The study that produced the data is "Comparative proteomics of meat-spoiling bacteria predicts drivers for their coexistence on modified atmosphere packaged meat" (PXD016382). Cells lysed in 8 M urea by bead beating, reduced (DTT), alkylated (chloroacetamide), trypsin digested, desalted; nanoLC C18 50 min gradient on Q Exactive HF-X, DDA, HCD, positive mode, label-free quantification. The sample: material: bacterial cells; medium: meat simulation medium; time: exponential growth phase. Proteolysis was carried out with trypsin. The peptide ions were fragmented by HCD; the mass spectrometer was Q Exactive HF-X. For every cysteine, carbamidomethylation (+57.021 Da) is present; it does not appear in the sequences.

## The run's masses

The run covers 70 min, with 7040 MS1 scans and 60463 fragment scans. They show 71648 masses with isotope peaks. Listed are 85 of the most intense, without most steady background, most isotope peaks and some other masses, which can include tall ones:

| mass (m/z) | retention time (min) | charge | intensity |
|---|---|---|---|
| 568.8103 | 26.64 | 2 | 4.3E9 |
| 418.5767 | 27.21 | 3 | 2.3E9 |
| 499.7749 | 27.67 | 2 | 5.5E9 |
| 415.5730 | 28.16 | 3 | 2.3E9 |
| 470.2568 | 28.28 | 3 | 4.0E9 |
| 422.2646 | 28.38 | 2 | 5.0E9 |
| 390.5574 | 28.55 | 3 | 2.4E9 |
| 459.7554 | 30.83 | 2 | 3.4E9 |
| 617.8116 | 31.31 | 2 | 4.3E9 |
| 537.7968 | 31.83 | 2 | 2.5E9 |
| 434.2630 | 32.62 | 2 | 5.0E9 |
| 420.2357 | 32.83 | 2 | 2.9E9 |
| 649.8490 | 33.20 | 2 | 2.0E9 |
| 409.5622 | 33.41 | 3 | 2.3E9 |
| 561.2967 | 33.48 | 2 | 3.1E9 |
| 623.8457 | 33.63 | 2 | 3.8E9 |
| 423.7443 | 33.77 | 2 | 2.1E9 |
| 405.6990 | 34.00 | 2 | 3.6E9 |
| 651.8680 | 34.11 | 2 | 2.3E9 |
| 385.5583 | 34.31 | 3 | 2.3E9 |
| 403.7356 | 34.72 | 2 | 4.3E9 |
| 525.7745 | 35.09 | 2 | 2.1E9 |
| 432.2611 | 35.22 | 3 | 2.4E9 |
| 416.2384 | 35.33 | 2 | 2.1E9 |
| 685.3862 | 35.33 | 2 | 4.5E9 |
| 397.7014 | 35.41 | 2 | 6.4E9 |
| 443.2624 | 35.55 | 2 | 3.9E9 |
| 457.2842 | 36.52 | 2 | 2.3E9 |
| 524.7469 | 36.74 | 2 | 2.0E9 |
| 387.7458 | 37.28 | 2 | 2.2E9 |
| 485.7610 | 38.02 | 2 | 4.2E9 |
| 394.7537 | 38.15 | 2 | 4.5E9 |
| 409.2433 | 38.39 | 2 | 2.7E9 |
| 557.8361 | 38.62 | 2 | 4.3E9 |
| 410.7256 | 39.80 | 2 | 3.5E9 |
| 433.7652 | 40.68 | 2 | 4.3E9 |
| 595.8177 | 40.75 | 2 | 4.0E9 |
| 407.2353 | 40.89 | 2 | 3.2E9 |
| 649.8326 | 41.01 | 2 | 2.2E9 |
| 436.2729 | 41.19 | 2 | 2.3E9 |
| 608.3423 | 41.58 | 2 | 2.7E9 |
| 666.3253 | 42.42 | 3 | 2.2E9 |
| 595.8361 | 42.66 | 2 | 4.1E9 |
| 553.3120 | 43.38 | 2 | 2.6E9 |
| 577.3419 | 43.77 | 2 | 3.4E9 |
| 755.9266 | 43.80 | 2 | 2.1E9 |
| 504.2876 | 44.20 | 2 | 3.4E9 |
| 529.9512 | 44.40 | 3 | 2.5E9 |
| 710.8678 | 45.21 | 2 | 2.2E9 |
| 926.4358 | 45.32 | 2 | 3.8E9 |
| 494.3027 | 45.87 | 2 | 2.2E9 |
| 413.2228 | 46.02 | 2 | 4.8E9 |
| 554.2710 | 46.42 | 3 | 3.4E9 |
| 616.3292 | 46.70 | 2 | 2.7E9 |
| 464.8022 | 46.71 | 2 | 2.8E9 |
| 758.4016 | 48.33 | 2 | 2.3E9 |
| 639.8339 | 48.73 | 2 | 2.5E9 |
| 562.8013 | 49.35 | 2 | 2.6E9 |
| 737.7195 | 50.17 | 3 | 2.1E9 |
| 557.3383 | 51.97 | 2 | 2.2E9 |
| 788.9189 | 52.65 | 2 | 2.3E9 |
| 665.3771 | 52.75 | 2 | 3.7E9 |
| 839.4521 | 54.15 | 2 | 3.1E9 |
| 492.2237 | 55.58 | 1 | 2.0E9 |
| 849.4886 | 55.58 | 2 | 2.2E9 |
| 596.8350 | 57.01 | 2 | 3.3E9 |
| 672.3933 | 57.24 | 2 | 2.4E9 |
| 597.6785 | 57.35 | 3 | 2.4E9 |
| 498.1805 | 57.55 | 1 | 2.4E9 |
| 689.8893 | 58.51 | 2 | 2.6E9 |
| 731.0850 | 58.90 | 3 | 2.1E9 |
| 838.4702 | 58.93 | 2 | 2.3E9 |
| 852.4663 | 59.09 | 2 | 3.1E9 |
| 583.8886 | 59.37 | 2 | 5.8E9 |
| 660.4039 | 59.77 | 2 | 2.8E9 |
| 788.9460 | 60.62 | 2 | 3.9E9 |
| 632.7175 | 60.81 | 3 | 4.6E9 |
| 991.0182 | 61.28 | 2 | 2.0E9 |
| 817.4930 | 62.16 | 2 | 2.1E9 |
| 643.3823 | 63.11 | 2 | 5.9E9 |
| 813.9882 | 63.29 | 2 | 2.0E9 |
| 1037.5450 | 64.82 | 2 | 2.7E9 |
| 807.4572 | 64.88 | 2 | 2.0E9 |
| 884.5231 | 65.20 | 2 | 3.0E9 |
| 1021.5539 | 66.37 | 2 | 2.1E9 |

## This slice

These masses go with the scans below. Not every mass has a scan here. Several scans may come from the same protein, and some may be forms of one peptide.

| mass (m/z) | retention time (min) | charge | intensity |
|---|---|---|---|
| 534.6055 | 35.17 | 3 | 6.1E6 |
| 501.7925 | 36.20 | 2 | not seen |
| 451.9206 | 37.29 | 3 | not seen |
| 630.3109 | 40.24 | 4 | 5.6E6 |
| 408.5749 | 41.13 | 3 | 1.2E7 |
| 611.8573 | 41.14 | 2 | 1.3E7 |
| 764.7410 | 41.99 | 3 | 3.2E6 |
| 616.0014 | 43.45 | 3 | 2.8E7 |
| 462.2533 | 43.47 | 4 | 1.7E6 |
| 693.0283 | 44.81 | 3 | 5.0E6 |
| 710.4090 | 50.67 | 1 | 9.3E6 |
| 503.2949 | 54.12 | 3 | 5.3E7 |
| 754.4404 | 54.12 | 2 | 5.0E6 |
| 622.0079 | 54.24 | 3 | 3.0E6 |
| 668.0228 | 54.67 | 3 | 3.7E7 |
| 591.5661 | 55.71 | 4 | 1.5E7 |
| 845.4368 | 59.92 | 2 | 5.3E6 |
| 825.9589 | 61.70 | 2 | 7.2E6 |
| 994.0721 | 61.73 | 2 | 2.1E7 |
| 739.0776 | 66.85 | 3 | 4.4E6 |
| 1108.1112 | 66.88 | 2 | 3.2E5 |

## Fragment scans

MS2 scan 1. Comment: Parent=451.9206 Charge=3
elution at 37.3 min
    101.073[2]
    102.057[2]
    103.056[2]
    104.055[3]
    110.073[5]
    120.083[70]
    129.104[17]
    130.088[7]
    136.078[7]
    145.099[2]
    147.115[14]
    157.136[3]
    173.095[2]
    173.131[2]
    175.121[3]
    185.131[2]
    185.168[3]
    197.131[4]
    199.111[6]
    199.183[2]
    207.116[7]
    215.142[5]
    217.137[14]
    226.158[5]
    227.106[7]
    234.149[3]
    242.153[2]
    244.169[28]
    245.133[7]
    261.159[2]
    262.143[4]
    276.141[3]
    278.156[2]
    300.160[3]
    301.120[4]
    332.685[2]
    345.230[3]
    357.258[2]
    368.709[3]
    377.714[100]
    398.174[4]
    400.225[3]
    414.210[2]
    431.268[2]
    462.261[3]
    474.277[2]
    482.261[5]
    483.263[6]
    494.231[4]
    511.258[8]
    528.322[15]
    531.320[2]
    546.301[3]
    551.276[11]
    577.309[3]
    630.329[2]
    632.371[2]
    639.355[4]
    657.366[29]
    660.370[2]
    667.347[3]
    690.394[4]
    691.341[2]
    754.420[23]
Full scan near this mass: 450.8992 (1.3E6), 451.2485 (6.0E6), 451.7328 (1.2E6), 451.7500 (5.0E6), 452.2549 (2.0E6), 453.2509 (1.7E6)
Annotated peaks: y1 +K (147.115); y2 +M (278.156); y5 +EGL (577.309); y6 +I (690.394); b4 (551.276); b4(2+) (276.141); b5(2+) +I (332.685); b8(2+) +IEG (482.261); y1-H2O (129.104); y1-NH3 (130.088); y8-NH3(2+) (462.261); a1 (102.057); immonium Q (101.073); immonium M (104.055); immonium H (110.073)
Possible peptides: {"ERQHIIEGLMK": "90%"}
From: DNA topoisomerase 4 subunit A (parC, A0A1D2L5Y2)

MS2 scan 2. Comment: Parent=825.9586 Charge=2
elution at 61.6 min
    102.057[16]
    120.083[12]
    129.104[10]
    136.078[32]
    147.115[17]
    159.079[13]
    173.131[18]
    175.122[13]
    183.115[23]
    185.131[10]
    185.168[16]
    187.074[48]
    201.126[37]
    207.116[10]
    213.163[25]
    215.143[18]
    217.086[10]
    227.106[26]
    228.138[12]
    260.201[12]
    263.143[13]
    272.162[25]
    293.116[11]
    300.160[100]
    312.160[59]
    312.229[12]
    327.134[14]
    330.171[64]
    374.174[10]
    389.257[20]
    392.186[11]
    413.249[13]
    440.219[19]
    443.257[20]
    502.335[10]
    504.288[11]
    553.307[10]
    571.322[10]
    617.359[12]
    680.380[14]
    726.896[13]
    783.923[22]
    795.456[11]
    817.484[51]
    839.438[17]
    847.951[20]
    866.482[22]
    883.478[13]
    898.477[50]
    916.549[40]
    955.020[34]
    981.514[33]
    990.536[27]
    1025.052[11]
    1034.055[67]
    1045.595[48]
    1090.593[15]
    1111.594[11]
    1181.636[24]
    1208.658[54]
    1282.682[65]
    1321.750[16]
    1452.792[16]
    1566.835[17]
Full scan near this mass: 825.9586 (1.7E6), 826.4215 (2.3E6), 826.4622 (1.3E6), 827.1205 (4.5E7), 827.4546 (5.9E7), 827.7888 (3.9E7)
Annotated peaks: y1 +K (147.115); y2 +I (260.201); y4 +EL (502.335); y5 +D (617.359); y7 +SL (817.484); y8 +V (916.549); y9 +E (1045.595); y10 +Y (1208.658); y11 +L (1321.750); b2 +LS (201.126); b3 +E (330.171); b4 +L (443.257); y1-H2O (129.104); b2-H2O (183.115); b3-H2O (312.160); a2 (173.131); YEV-H2O internal (374.174); YEV internal (392.186); immonium E (102.057); immonium Y (136.078)
Possible peptides: {"LSELYEVSLDELIK": "99%"}
From: Putative HTH-type transcriptional regulator (BTBSAS_60082, A0A1D2KEV7)

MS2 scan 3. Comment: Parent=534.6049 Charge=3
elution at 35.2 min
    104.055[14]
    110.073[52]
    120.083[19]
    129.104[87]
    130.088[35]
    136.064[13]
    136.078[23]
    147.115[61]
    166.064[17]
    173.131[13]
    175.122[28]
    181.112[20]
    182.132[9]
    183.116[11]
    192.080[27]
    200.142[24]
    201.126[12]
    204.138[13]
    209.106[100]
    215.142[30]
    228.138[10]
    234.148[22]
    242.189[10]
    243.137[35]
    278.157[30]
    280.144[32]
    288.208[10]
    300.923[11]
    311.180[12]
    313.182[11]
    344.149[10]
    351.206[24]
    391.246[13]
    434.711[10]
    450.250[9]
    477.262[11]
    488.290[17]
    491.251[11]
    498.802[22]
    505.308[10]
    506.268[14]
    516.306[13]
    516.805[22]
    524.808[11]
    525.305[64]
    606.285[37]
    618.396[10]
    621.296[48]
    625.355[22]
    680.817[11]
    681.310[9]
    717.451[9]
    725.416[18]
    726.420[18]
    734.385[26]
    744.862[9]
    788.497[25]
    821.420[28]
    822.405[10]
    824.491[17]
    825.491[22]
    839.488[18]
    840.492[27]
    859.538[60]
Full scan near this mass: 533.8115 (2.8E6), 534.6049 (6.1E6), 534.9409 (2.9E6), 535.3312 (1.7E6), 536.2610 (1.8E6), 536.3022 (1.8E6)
Annotated peaks: y1 +K (147.115); y2 +M (278.157); y3 +I (391.246); y4 +D (506.268); y5 +D (621.296); y6 +I (734.385); y7 +S (821.420); y11(2+) (680.817); y12(2+) +K (744.862); b2 +LK (242.189); b5(2+) +HQN (311.180); b7(2+) +CS (434.711); b8(2+) +I (491.251); b10(2+) +DD (606.285); y1-H2O (129.104); y1-NH3 (130.088); IDD internal (344.149); immonium M (104.055); immonium H (110.073)
Possible peptides: {"LKHQNCSIDDIMK": "99%"}
From: DNA topoisomerase 4 subunit A (parC, A0A1D2L5Y2)

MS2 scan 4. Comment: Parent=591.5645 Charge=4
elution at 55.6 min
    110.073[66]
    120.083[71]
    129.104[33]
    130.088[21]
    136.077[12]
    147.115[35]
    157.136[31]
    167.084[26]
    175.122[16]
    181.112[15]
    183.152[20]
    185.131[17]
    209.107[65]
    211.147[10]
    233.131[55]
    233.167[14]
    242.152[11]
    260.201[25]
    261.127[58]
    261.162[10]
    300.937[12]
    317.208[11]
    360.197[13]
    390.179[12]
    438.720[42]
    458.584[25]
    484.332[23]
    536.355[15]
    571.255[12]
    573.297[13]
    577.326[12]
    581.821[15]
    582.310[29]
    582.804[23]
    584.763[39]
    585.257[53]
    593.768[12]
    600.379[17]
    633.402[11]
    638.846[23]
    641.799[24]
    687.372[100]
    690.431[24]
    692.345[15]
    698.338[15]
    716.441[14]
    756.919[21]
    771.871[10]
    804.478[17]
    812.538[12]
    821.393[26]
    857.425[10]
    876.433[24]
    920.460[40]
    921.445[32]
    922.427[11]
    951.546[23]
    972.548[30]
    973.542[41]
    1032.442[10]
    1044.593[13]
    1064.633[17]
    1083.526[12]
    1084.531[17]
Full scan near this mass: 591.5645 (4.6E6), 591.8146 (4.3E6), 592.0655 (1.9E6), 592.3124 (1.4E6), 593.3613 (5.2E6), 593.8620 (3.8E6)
Annotated peaks: y1 +K (147.115); y2 +I (260.201); y4 +YI (536.355); y5 +P (633.402); y5(2+) (317.208); y6 +G (690.431); y7 +N (804.478); y8 +F (951.546); y9 +L (1064.633); b11(2+) (593.768); y1-H2O (129.104); y1-NH3 (130.088); b10-NH3 (1032.442); b11-H2O(2+) (584.763); b11-NH3(2+) (585.257); b12-NH3(2+) (641.799); b13-NH3(2+) (698.338); b14-NH3(2+) (771.871); immonium H (110.073); immonium F (120.083); immonium Y (136.077)
Possible peptides: {"QGDKFGTDAEHILFNGPYIIK": "90%"}
From: Peptide ABC transporter substrate-binding protein (CNY62_04355, A0A1D2LU74)

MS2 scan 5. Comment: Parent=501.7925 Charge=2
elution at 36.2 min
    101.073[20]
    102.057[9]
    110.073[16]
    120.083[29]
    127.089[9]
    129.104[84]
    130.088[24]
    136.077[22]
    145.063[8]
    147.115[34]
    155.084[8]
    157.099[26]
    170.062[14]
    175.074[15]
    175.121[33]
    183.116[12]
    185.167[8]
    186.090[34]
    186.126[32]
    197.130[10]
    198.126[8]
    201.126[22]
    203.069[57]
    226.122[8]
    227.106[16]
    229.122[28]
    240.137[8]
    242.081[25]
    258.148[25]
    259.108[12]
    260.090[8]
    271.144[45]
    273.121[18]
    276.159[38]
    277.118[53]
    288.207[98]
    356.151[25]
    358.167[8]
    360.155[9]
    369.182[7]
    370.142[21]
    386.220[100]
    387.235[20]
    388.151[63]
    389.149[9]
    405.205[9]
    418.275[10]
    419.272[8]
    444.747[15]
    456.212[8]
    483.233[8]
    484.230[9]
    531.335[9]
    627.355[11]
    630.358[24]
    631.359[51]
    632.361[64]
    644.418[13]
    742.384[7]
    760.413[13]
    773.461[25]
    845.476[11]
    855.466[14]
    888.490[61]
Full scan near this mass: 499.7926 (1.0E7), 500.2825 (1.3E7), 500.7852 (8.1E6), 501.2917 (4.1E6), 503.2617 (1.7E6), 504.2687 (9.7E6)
Annotated peaks: y1 +K (147.115); y4 +RLD (531.335); y5 +L (644.418); y6 +E (773.461); y6(2+) (387.235); y7 +D (888.490); y7(2+) (444.747); b2 +ID (229.122); b3 +E (358.167); b5 +LR (627.355); b7 +LD (855.466); y1-H2O (129.104); y1-NH3 (130.088); a2 (201.126); immonium E (102.057)
Possible peptides: {"IDELRLDK as its M+1 isotope": "99%"}
From: DNA topoisomerase 4 subunit A (parC, A0A1D2L5Y2)

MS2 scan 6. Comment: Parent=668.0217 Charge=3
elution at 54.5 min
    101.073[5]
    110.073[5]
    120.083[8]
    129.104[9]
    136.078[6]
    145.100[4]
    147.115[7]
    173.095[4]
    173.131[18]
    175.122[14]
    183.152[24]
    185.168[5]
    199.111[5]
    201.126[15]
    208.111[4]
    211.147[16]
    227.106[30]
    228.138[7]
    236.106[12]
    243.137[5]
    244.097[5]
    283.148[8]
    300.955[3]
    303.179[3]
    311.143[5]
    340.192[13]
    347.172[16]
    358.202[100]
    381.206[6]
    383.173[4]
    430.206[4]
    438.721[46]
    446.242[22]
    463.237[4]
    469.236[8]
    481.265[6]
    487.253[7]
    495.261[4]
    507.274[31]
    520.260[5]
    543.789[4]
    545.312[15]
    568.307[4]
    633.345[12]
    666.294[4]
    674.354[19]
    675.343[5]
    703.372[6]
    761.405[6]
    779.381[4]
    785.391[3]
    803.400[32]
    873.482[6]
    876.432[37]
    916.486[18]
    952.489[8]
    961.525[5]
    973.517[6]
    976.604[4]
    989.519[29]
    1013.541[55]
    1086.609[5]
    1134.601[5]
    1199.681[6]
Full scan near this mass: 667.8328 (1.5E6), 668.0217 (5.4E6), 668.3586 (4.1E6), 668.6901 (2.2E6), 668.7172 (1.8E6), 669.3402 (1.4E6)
Annotated peaks: y1 +R (175.122); y3 +GD (347.172); y4 +V (446.242); y5 +V (545.312); y6 +E (674.354); y7 +E (803.400); y8 +L (916.486); y9 +P (1013.541); y9(2+) (507.274); b2 +PI (211.147); b4 +HD (463.237); b5 +G (520.260); b6 +I (633.345); b7 +Q (761.405); b7(2+) (381.206); b8 +D (876.432); b8(2+) (438.721); b9 +L (989.519); b9(2+) (495.261); b10(2+) +P (543.789); y7-H2O (785.391); b8-NH3(2+) (430.206); a2 (183.152); a9 (961.525); LE internal (243.137); QD internal (244.097); PLE internal (340.192); PLEE internal (469.236); PLEEV internal (568.307); immonium Q (101.073); immonium H (110.073)
Possible peptides: {"PIHDGIQDLPLEEVVGDR": "99%"}
From: DNA topoisomerase 4 subunit A (parC, A0A1D2L5Y2)

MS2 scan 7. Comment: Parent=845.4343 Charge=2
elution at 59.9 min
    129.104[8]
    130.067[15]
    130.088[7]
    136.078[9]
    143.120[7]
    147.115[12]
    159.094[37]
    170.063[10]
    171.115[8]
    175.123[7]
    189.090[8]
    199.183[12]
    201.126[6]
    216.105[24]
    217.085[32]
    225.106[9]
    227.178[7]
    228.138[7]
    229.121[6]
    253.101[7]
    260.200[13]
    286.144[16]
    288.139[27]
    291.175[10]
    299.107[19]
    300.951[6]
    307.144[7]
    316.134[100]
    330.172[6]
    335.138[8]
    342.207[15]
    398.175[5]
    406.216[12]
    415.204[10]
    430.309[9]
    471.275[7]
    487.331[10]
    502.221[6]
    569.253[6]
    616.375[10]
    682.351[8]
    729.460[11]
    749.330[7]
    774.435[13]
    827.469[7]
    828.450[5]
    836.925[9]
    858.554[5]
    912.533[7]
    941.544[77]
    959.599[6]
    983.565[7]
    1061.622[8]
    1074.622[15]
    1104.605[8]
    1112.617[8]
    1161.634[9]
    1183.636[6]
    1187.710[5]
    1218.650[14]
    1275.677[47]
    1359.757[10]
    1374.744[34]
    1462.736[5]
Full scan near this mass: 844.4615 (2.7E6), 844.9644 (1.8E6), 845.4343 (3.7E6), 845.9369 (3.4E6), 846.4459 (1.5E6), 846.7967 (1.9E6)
Annotated peaks: y1 +K (147.115); y2 +I (260.200); y4 +NL (487.331); y5 +E (616.375); y6 +I (729.460); y8 +PD (941.544); y8(2+) (471.275); y9 +Y (1104.605); y10 +G (1161.634); y11 +G (1218.650); y12 +G (1275.677); y13 +V (1374.744); b2 +WE (316.134); b3 +V (415.204); b7 (749.330); y1-H2O (129.104); y1-NH3 (130.088); y7-NH3 (827.469); a2 (288.139); parent-NH3(2+) (836.925); LI-CO internal (199.183); EV-CO internal (201.126); LI internal (227.178); NL internal (228.138); EV internal (229.121); EVG internal (286.144); GGGY internal (335.138); PDIENL internal (682.351); immonium Y (136.078); immonium W (159.094)
Possible peptides: {"WEVGGGYPDIENLIK": "90%"}
From: Putative HTH-type transcriptional regulator (BTBSAS_60082, A0A1D2KEV7)

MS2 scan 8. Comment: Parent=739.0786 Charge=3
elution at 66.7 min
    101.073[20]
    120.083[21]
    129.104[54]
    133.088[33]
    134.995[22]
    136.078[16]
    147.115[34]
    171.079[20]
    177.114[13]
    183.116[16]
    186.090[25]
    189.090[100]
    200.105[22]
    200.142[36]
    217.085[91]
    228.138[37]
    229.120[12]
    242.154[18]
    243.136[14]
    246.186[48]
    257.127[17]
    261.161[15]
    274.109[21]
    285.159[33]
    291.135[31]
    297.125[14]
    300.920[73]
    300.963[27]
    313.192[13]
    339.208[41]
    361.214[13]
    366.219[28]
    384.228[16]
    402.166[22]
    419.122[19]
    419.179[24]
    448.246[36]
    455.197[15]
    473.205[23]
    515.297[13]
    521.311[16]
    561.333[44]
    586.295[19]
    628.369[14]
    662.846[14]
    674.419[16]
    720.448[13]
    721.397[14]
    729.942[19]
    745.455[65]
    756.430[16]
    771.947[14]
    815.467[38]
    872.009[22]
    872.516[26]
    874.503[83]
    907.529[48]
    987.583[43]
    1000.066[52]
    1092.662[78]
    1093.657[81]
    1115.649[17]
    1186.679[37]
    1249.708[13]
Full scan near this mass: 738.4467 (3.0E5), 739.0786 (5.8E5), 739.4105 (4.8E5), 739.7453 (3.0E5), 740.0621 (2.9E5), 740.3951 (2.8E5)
Annotated peaks: y1 +K (147.115); y2 +V (246.186); y3 +D (361.214); y4 +S (448.246); y5 +L (561.333); y6 +I (674.419); y7 +A (745.455); y8 +E (874.503); y9 +L (987.583); y10 +Q (1115.649); y11 +A (1186.679); y14(2+) +DKI (771.947); y15(2+) +S (815.467); y16(2+) +L (872.009); y17(2+) +A (907.529); y19(2+) +GQ (1000.066); b2 +SE (217.085); b3 +G (274.109); b4 +Q (402.166); b5 +A (473.205); b6 +L (586.295); y1-H2O (129.104); b5-H2O (455.197); b13-NH3(2+) (662.846); a2 (189.090); GQ internal (186.090); QA internal (200.105); QL internal (242.154); LE internal (243.136); GQA internal (257.127); QAL internal (313.192); immonium Q (101.073); y16(2+) isotope (872.516)
Possible peptides: {"SEGQALSDKIAQLEAILSDVK": "99%"}
From: DNA topoisomerase 4 subunit A (parC, A0A1D2L5Y2)

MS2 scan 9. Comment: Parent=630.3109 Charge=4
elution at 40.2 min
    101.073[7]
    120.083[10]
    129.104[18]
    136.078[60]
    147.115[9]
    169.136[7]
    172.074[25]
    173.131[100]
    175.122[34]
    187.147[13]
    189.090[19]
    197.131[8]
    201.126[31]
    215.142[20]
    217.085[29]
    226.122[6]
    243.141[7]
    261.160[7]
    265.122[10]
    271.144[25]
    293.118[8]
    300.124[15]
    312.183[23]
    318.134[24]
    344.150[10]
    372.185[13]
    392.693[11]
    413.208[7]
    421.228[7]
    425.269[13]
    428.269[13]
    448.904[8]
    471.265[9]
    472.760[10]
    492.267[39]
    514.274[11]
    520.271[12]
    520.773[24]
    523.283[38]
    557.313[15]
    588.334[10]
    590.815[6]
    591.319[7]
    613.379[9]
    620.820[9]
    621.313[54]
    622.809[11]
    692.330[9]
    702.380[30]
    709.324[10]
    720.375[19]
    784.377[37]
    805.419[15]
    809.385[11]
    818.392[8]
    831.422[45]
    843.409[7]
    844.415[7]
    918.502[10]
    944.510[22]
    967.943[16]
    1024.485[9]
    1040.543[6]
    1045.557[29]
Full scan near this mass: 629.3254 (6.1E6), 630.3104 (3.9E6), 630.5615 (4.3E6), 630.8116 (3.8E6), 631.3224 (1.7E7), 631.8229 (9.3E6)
Annotated peaks: y1 +R (175.122); y3 +M(+15.99)V (421.228); y4 +A (492.267); y5 +E (621.313); y6 +Y (784.377); y6(2+) (392.693); y17(2+) (967.943); y18(2+) +I (1024.485); b2 +TV (201.126); b5 +GNV (471.265); b16(2+) (818.392); y4-CH4SO (428.269); y5-CH4SO (557.313); y6-CH4SO (720.375); b16-H2O(2+) (809.385); a2 (173.131); VGN internal (271.144); HPH internal (372.185); immonium Y (136.078)
Possible peptides: {"TVGNVIGNYHPHGDSSVYEAM(+15.99)VR": "90%"}
From: DNA topoisomerase 4 subunit A (parC, A0A1D2L5Y2)

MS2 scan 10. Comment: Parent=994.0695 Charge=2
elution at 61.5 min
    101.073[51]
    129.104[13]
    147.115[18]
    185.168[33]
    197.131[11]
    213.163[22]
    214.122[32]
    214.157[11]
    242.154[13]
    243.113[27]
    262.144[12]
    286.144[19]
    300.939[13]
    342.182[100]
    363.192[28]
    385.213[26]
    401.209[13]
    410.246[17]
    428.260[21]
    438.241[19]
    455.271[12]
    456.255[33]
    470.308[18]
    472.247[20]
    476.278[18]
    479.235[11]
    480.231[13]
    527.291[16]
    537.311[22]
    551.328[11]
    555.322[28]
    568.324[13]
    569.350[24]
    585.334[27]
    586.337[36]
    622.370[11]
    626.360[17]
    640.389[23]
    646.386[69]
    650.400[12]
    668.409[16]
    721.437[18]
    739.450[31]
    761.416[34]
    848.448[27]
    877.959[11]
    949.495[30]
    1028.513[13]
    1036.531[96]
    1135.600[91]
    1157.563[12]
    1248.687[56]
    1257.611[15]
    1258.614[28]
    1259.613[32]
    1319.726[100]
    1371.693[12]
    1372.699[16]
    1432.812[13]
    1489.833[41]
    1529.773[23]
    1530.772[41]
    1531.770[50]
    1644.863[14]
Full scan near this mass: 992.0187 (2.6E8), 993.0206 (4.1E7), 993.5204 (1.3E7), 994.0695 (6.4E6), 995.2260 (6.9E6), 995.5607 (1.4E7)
Annotated peaks: y1 +K (147.115); y2 +D (262.144); y3 +T (363.192); y4 +I (476.278); y7 +EGV (761.416); y8 +S (848.448); y9 +T (949.495); y10 +S (1036.531); y11 +V (1135.600); y12 +I (1248.687); y13 +A (1319.726); y14 +I (1432.812); y15 +G (1489.833); b2 +VL (213.163); b4 +N(+0.98)G (385.213); b6 +LG (555.322); b7 +I (668.409); b8 +A (739.450); y1-H2O (129.104); b6-H2O (537.311); b7-H2O (650.400); b8-H2O (721.437); a2 (185.168); GIA internal (242.154); LN(+0.98)G internal (286.144)
Possible peptides: {"VLN(+0.98)GLGIAIVSTSEGVITDK": "98%"}
From: Small ribosomal subunit protein uS8 (rpsH, A0AAW9K143, Carnobacterium maltaromaticum)

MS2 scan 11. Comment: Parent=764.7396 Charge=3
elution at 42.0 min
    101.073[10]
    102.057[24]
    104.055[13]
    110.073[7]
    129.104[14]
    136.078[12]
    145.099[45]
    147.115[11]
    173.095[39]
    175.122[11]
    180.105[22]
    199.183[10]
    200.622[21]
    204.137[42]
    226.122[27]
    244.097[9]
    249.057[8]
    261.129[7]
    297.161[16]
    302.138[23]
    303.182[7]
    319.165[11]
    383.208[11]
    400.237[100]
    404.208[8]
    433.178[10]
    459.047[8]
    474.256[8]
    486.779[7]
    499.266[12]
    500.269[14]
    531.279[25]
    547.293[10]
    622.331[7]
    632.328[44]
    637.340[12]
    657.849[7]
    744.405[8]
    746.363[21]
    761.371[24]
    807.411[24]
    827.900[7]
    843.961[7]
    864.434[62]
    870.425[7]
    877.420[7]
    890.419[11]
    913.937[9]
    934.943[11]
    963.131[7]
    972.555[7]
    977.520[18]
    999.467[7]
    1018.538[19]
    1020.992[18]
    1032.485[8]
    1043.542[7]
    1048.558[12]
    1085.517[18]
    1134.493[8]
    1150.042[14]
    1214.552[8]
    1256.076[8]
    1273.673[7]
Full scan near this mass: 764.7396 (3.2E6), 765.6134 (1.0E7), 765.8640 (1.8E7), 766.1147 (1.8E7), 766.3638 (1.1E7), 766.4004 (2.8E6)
Annotated peaks: y1 +K (147.115); y5 (547.293); y7 +PY (807.411); y7(2+) (404.208); y8 +G (864.434); y9 +I (977.520); y10 +A (1048.558); y12 +PQ (1273.673); y12(2+) (637.340); b8(2+) (474.256); b9 +A (1018.538); b11(2+) +PQ (622.331); b12(2+) +A (657.849); y1-H2O (129.104); APQ internal (297.161); immonium Q (101.073); immonium M (104.055); immonium Y (136.078)
Possible peptides: {"M(+15.99)KTIQTLDAPQAIGPYSQGQK as its M+1 isotope": "90%"}
From: RidA family protein (CNY62_01245, A0A1D2LZJ1)

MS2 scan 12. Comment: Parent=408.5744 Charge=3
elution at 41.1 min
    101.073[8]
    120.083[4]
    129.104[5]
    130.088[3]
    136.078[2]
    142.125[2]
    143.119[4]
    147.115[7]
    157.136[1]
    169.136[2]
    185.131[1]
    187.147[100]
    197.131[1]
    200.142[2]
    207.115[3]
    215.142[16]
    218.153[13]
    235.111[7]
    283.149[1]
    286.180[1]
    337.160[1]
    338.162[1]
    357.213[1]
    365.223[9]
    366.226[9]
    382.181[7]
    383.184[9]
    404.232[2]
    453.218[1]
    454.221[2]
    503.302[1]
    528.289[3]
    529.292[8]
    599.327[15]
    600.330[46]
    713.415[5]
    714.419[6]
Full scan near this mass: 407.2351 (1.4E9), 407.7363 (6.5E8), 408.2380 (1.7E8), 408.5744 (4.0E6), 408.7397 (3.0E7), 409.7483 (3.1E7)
Annotated peaks: y3 +TQR (404.232); y4 +V (503.302); a1 (101.073)
Possible peptides: {"QHDLLLVTQR as its M+1 isotope": "25%", "IVAPENPTAIAK": "10%"}
From: DNA topoisomerase 4 subunit A (parC, A0A1D2L5Y2), if the peptide is right

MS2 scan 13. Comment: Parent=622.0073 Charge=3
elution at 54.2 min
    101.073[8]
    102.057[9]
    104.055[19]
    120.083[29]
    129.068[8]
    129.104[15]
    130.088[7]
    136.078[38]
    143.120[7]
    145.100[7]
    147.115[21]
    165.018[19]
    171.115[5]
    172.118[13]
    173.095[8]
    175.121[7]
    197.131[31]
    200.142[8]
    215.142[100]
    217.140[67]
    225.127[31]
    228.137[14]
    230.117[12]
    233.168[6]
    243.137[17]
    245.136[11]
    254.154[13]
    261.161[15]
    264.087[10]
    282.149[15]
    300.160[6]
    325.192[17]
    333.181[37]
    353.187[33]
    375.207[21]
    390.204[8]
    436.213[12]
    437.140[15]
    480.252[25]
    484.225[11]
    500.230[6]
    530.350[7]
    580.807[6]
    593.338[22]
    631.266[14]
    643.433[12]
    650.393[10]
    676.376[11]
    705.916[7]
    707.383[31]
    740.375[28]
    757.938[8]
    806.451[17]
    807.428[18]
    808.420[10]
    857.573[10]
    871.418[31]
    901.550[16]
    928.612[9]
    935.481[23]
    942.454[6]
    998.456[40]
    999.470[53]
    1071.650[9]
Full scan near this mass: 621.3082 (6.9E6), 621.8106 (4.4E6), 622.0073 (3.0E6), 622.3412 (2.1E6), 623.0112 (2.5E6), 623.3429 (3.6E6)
Annotated peaks: y1 +R (175.121); y4 +NLK (530.350); y5 +L (643.433); y7 +TI (857.573); y8 +A (928.612); y11(2+) +EEL (650.393); y13(2+) +SQ (757.938); y3-NH3(2+) (200.142); y12-NH3(2+) (705.916); a1 (102.057); immonium Q (101.073); immonium Y (136.078)
Possible peptides: {"EGYSQEELATILNLKR": "90%"}
From: Putative HTH-type transcriptional regulator (BTBSAS_60082, A0A1D2KEV7)
Likely interfering peptide: ELGAMM(+15.99)LFGEK [z=2] - y1 (147.115); b2 (243.137); b3 (300.160); y3 (333.181); y4 (480.252); y5 (593.338); y6 (740.375); y7 (871.418); y8 (942.454); y9 (999.470)

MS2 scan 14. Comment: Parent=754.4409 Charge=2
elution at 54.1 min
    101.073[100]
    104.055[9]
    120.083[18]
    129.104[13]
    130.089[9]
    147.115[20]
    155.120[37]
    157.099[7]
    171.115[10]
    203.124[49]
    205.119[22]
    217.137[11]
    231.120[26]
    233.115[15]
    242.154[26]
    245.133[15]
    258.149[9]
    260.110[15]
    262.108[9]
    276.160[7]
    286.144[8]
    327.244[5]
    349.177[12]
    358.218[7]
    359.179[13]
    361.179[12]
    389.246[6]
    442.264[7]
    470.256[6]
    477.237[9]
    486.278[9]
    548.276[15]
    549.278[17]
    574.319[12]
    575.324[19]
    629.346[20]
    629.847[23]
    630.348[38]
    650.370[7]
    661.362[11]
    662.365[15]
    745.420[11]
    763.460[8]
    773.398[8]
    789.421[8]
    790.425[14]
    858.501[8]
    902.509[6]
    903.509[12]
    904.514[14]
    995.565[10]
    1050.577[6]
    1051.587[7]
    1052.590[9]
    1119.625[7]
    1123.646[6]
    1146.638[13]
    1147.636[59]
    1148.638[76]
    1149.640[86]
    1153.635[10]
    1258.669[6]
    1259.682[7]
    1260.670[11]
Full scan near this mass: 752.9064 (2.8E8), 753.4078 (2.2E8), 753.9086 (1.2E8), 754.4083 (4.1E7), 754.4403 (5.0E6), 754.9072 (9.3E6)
Annotated peaks: y1 +K (147.115); y2 +E (276.160); y3 +L (389.246); y6 +LQD (745.420); y7 +L (858.501); y8 +H (995.565); y10 +SA (1153.635); b2 +LG (171.115); b3 +A (242.154); b7 (650.370); b8 +L (763.460); b11 +LQD (1119.625); y1-H2O (129.104); y1-NH3 (130.089); y2-H2O (258.149); immonium Q (101.073)
Possible peptides: {"LGALSAHLLQDLEK": "90%"}
From: DNA topoisomerase 4 subunit A (parC, A0A1D2L5Y2)
Likely interfering peptide: VMQPFLQLAQSDK [z=2] - b2 (231.120); y3 (349.177); b3 (359.179); y4 (477.237); y5 (548.276); y6 (661.362); y7 (789.421); y8 (902.509); y10 (1146.638)

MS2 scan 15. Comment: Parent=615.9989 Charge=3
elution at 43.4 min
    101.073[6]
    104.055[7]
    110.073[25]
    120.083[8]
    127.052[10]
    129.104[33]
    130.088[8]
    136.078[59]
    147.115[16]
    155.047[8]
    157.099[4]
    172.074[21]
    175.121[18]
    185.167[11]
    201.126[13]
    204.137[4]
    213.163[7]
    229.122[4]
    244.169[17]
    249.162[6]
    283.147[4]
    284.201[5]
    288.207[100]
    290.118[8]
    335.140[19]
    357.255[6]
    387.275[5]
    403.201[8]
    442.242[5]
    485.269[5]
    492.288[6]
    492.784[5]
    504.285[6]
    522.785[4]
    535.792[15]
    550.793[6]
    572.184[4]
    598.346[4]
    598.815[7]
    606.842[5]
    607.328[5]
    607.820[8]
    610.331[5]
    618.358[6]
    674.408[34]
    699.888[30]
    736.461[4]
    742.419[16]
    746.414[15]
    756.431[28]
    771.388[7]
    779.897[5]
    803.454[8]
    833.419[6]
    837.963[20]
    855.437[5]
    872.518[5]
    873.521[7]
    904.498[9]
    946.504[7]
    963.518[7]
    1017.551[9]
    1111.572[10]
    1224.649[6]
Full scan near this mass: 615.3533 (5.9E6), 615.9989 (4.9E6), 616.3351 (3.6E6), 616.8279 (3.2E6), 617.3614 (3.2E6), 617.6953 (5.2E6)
Annotated peaks: y1 +R (175.121); y2 +I (288.207); y4 +TD (504.285); y6 +EL (746.414); y7(2+) +H (442.242); y10(2+) +RPV (618.358); y11(2+) +Y (699.888); y12(2+) +I (756.431); y13(2+) +Y (837.963); b2 +GN (172.074); b3 +Y (335.140); b8 (963.518); b9(2+) +H (550.793); b13(2+) (779.897); b2-NH3 (155.047); b13-NH3(2+) (771.388); DI-CO internal (201.126); DI internal (229.122); immonium H (110.073); immonium Y (136.078)
Possible peptides: {"GNYIYRPVHELTDIR": "99%"}
From: DNA topoisomerase 4 subunit A (parC, A0A1D2L5Y2)

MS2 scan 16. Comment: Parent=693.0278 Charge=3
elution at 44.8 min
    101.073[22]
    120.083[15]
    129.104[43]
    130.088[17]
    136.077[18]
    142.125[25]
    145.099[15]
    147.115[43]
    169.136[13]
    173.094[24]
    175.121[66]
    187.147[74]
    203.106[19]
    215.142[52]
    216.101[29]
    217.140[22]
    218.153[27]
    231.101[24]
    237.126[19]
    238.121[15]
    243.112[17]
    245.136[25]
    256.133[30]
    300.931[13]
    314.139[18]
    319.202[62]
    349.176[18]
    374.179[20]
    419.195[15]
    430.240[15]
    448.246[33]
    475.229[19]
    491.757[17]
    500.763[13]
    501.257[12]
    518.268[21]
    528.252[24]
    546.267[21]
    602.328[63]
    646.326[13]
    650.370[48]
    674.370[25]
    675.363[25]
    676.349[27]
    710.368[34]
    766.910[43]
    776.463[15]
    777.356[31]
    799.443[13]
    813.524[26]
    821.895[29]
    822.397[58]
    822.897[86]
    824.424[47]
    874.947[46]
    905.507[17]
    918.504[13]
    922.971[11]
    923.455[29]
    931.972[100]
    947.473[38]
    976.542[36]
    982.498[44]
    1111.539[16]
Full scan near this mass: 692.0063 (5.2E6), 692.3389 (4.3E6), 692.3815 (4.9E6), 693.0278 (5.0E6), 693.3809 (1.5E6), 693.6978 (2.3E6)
Annotated peaks: y1 +K (147.115); y3 +SD (349.176); y11(2+) (602.328); y13(2+) +TD (710.368); y14(2+) +I (766.910); y15(2+) +D (824.424); y16(2+) +T (874.947); y17(2+) +N (931.972); y18(2+) +T (982.498); b2 +LT (215.142); b4 +NT (430.240); y1-H2O (129.104); y1-NH3 (130.088); y17-H2O(2+) (922.971); y17-NH3(2+) (923.455); a2 (187.147); immonium Q (101.073)
Possible peptides: {"LTNTDITDLRSEGQALSDK": "99%"}
From: DNA topoisomerase 4 subunit A (parC, A0A1D2L5Y2)
Likely interfering peptide: ATTYGIMQVEDR [z=2] - b2 (173.094); y1 (175.121); y3 (419.195); y4 (518.268); y5 (646.326); y8 (947.473)

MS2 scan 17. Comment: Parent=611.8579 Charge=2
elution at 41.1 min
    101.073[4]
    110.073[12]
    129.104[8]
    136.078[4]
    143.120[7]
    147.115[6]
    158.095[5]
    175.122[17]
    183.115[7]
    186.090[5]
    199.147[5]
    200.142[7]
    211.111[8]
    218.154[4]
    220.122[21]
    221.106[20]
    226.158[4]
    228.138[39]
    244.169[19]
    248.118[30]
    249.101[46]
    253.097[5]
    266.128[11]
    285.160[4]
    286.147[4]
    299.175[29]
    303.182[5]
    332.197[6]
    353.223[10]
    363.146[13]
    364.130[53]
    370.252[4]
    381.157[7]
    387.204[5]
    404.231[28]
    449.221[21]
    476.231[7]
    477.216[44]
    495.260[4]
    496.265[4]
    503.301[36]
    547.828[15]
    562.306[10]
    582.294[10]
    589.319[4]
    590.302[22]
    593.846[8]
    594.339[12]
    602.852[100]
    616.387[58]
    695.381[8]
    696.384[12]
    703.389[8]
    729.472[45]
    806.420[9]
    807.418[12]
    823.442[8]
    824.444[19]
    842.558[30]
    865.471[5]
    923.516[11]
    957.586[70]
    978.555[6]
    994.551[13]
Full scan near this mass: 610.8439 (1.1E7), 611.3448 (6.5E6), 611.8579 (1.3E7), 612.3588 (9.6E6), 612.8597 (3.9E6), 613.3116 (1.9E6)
Annotated peaks: y1 +R (175.122); y2 +Q (303.182); y3 +T (404.231); y4 +V (503.301); y5 +L (616.387); y6 +L (729.472); y7 +L (842.558); y8 +D (957.586); y9(2+) +H (547.828); b2 +QH (266.128); b3 +D (381.157); y1-NH3 (158.095); y3-NH3 (387.204); b2-H2O (248.118); b2-NH3 (249.101); b3-H2O (363.146); b3-NH3 (364.130); b4-H2O (476.231); b4-NH3 (477.216); b5-H2O (589.319); b5-NH3 (590.302); b6-NH3 (703.389); a1 (101.073); parent-H2O(2+) (602.852); HD internal (253.097); immonium H (110.073)
Possible peptides: {"QHDLLLVTQR": "99%"}
From: DNA topoisomerase 4 subunit A (parC, A0A1D2L5Y2)
Likely interfering peptide: LNAVQLSYNAK [z=2] - y1 (147.115); y2 (218.154); b2 (228.138); b3 (299.175); y3 (332.197); y4 (495.260); y5 (582.294); y6 (695.381); y7 (823.442)

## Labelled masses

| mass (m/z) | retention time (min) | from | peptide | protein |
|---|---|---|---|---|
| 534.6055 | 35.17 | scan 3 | LKHQNCSIDDIMK | parC |
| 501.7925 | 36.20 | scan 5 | IDELRLDK as its M+1 isotope | parC |
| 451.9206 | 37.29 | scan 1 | ERQHIIEGLMK | parC |
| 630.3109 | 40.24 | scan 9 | TVGNVIGNYHPHGDSSVYEAM(+15.99)VR | parC |
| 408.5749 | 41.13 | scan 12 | QHDLLLVTQR as its M+1 isotope (only a guess) | parC, if the peptide is right |
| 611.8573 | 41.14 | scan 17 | QHDLLLVTQR | parC |
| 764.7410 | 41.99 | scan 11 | M(+15.99)KTIQTLDAPQAIGPYSQGQK as its M+1 isotope | RidA family protein (A0A1D2LZJ1) |
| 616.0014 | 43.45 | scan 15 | GNYIYRPVHELTDIR | parC |
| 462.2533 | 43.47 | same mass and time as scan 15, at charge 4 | GNYIYRPVHELTDIR | parC |
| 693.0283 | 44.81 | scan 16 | LTNTDITDLRSEGQALSDK | parC |
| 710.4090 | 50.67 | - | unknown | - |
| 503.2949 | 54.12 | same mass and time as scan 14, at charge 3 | LGALSAHLLQDLEK | parC |
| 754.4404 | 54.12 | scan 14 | LGALSAHLLQDLEK | parC |
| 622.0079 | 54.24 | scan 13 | EGYSQEELATILNLKR | Putative HTH-type transcriptional regulator (A0A1D2KEV7) |
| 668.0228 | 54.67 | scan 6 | PIHDGIQDLPLEEVVGDR | parC |
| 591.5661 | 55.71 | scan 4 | QGDKFGTDAEHILFNGPYIIK | Peptide ABC transporter substrate-binding protein (A0A1D2LU74) |
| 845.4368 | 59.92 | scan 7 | WEVGGGYPDIENLIK | Putative HTH-type transcriptional regulator (A0A1D2KEV7) |
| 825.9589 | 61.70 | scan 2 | LSELYEVSLDELIK | Putative HTH-type transcriptional regulator (A0A1D2KEV7) |
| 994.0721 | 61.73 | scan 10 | VLN(+0.98)GLGIAIVSTSEGVITDK | rpsH |
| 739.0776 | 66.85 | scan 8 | SEGQALSDKIAQLEAILSDVK | parC |
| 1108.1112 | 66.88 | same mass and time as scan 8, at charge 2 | SEGQALSDKIAQLEAILSDVK | parC |

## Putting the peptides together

- Scans 1, 3, 5, 6, 8, 9, 14, 15, 16 and 17: 10 peptides of DNA topoisomerase 4 subunit A (parC, A0A1D2L5Y2). These scans cover residues 2-19, 68-90, 126-139, 197-209, 275-282, 373-383, 430-460, 559-573 and 704-713 of its 809 residues. Scan 12 may belong here too.
- Scans 2, 7 and 13: 3 peptides of Putative HTH-type transcriptional regulator (BTBSAS_60082, A0A1D2KEV7). These scans cover residues 14-29 and 35-63 of its 108 residues.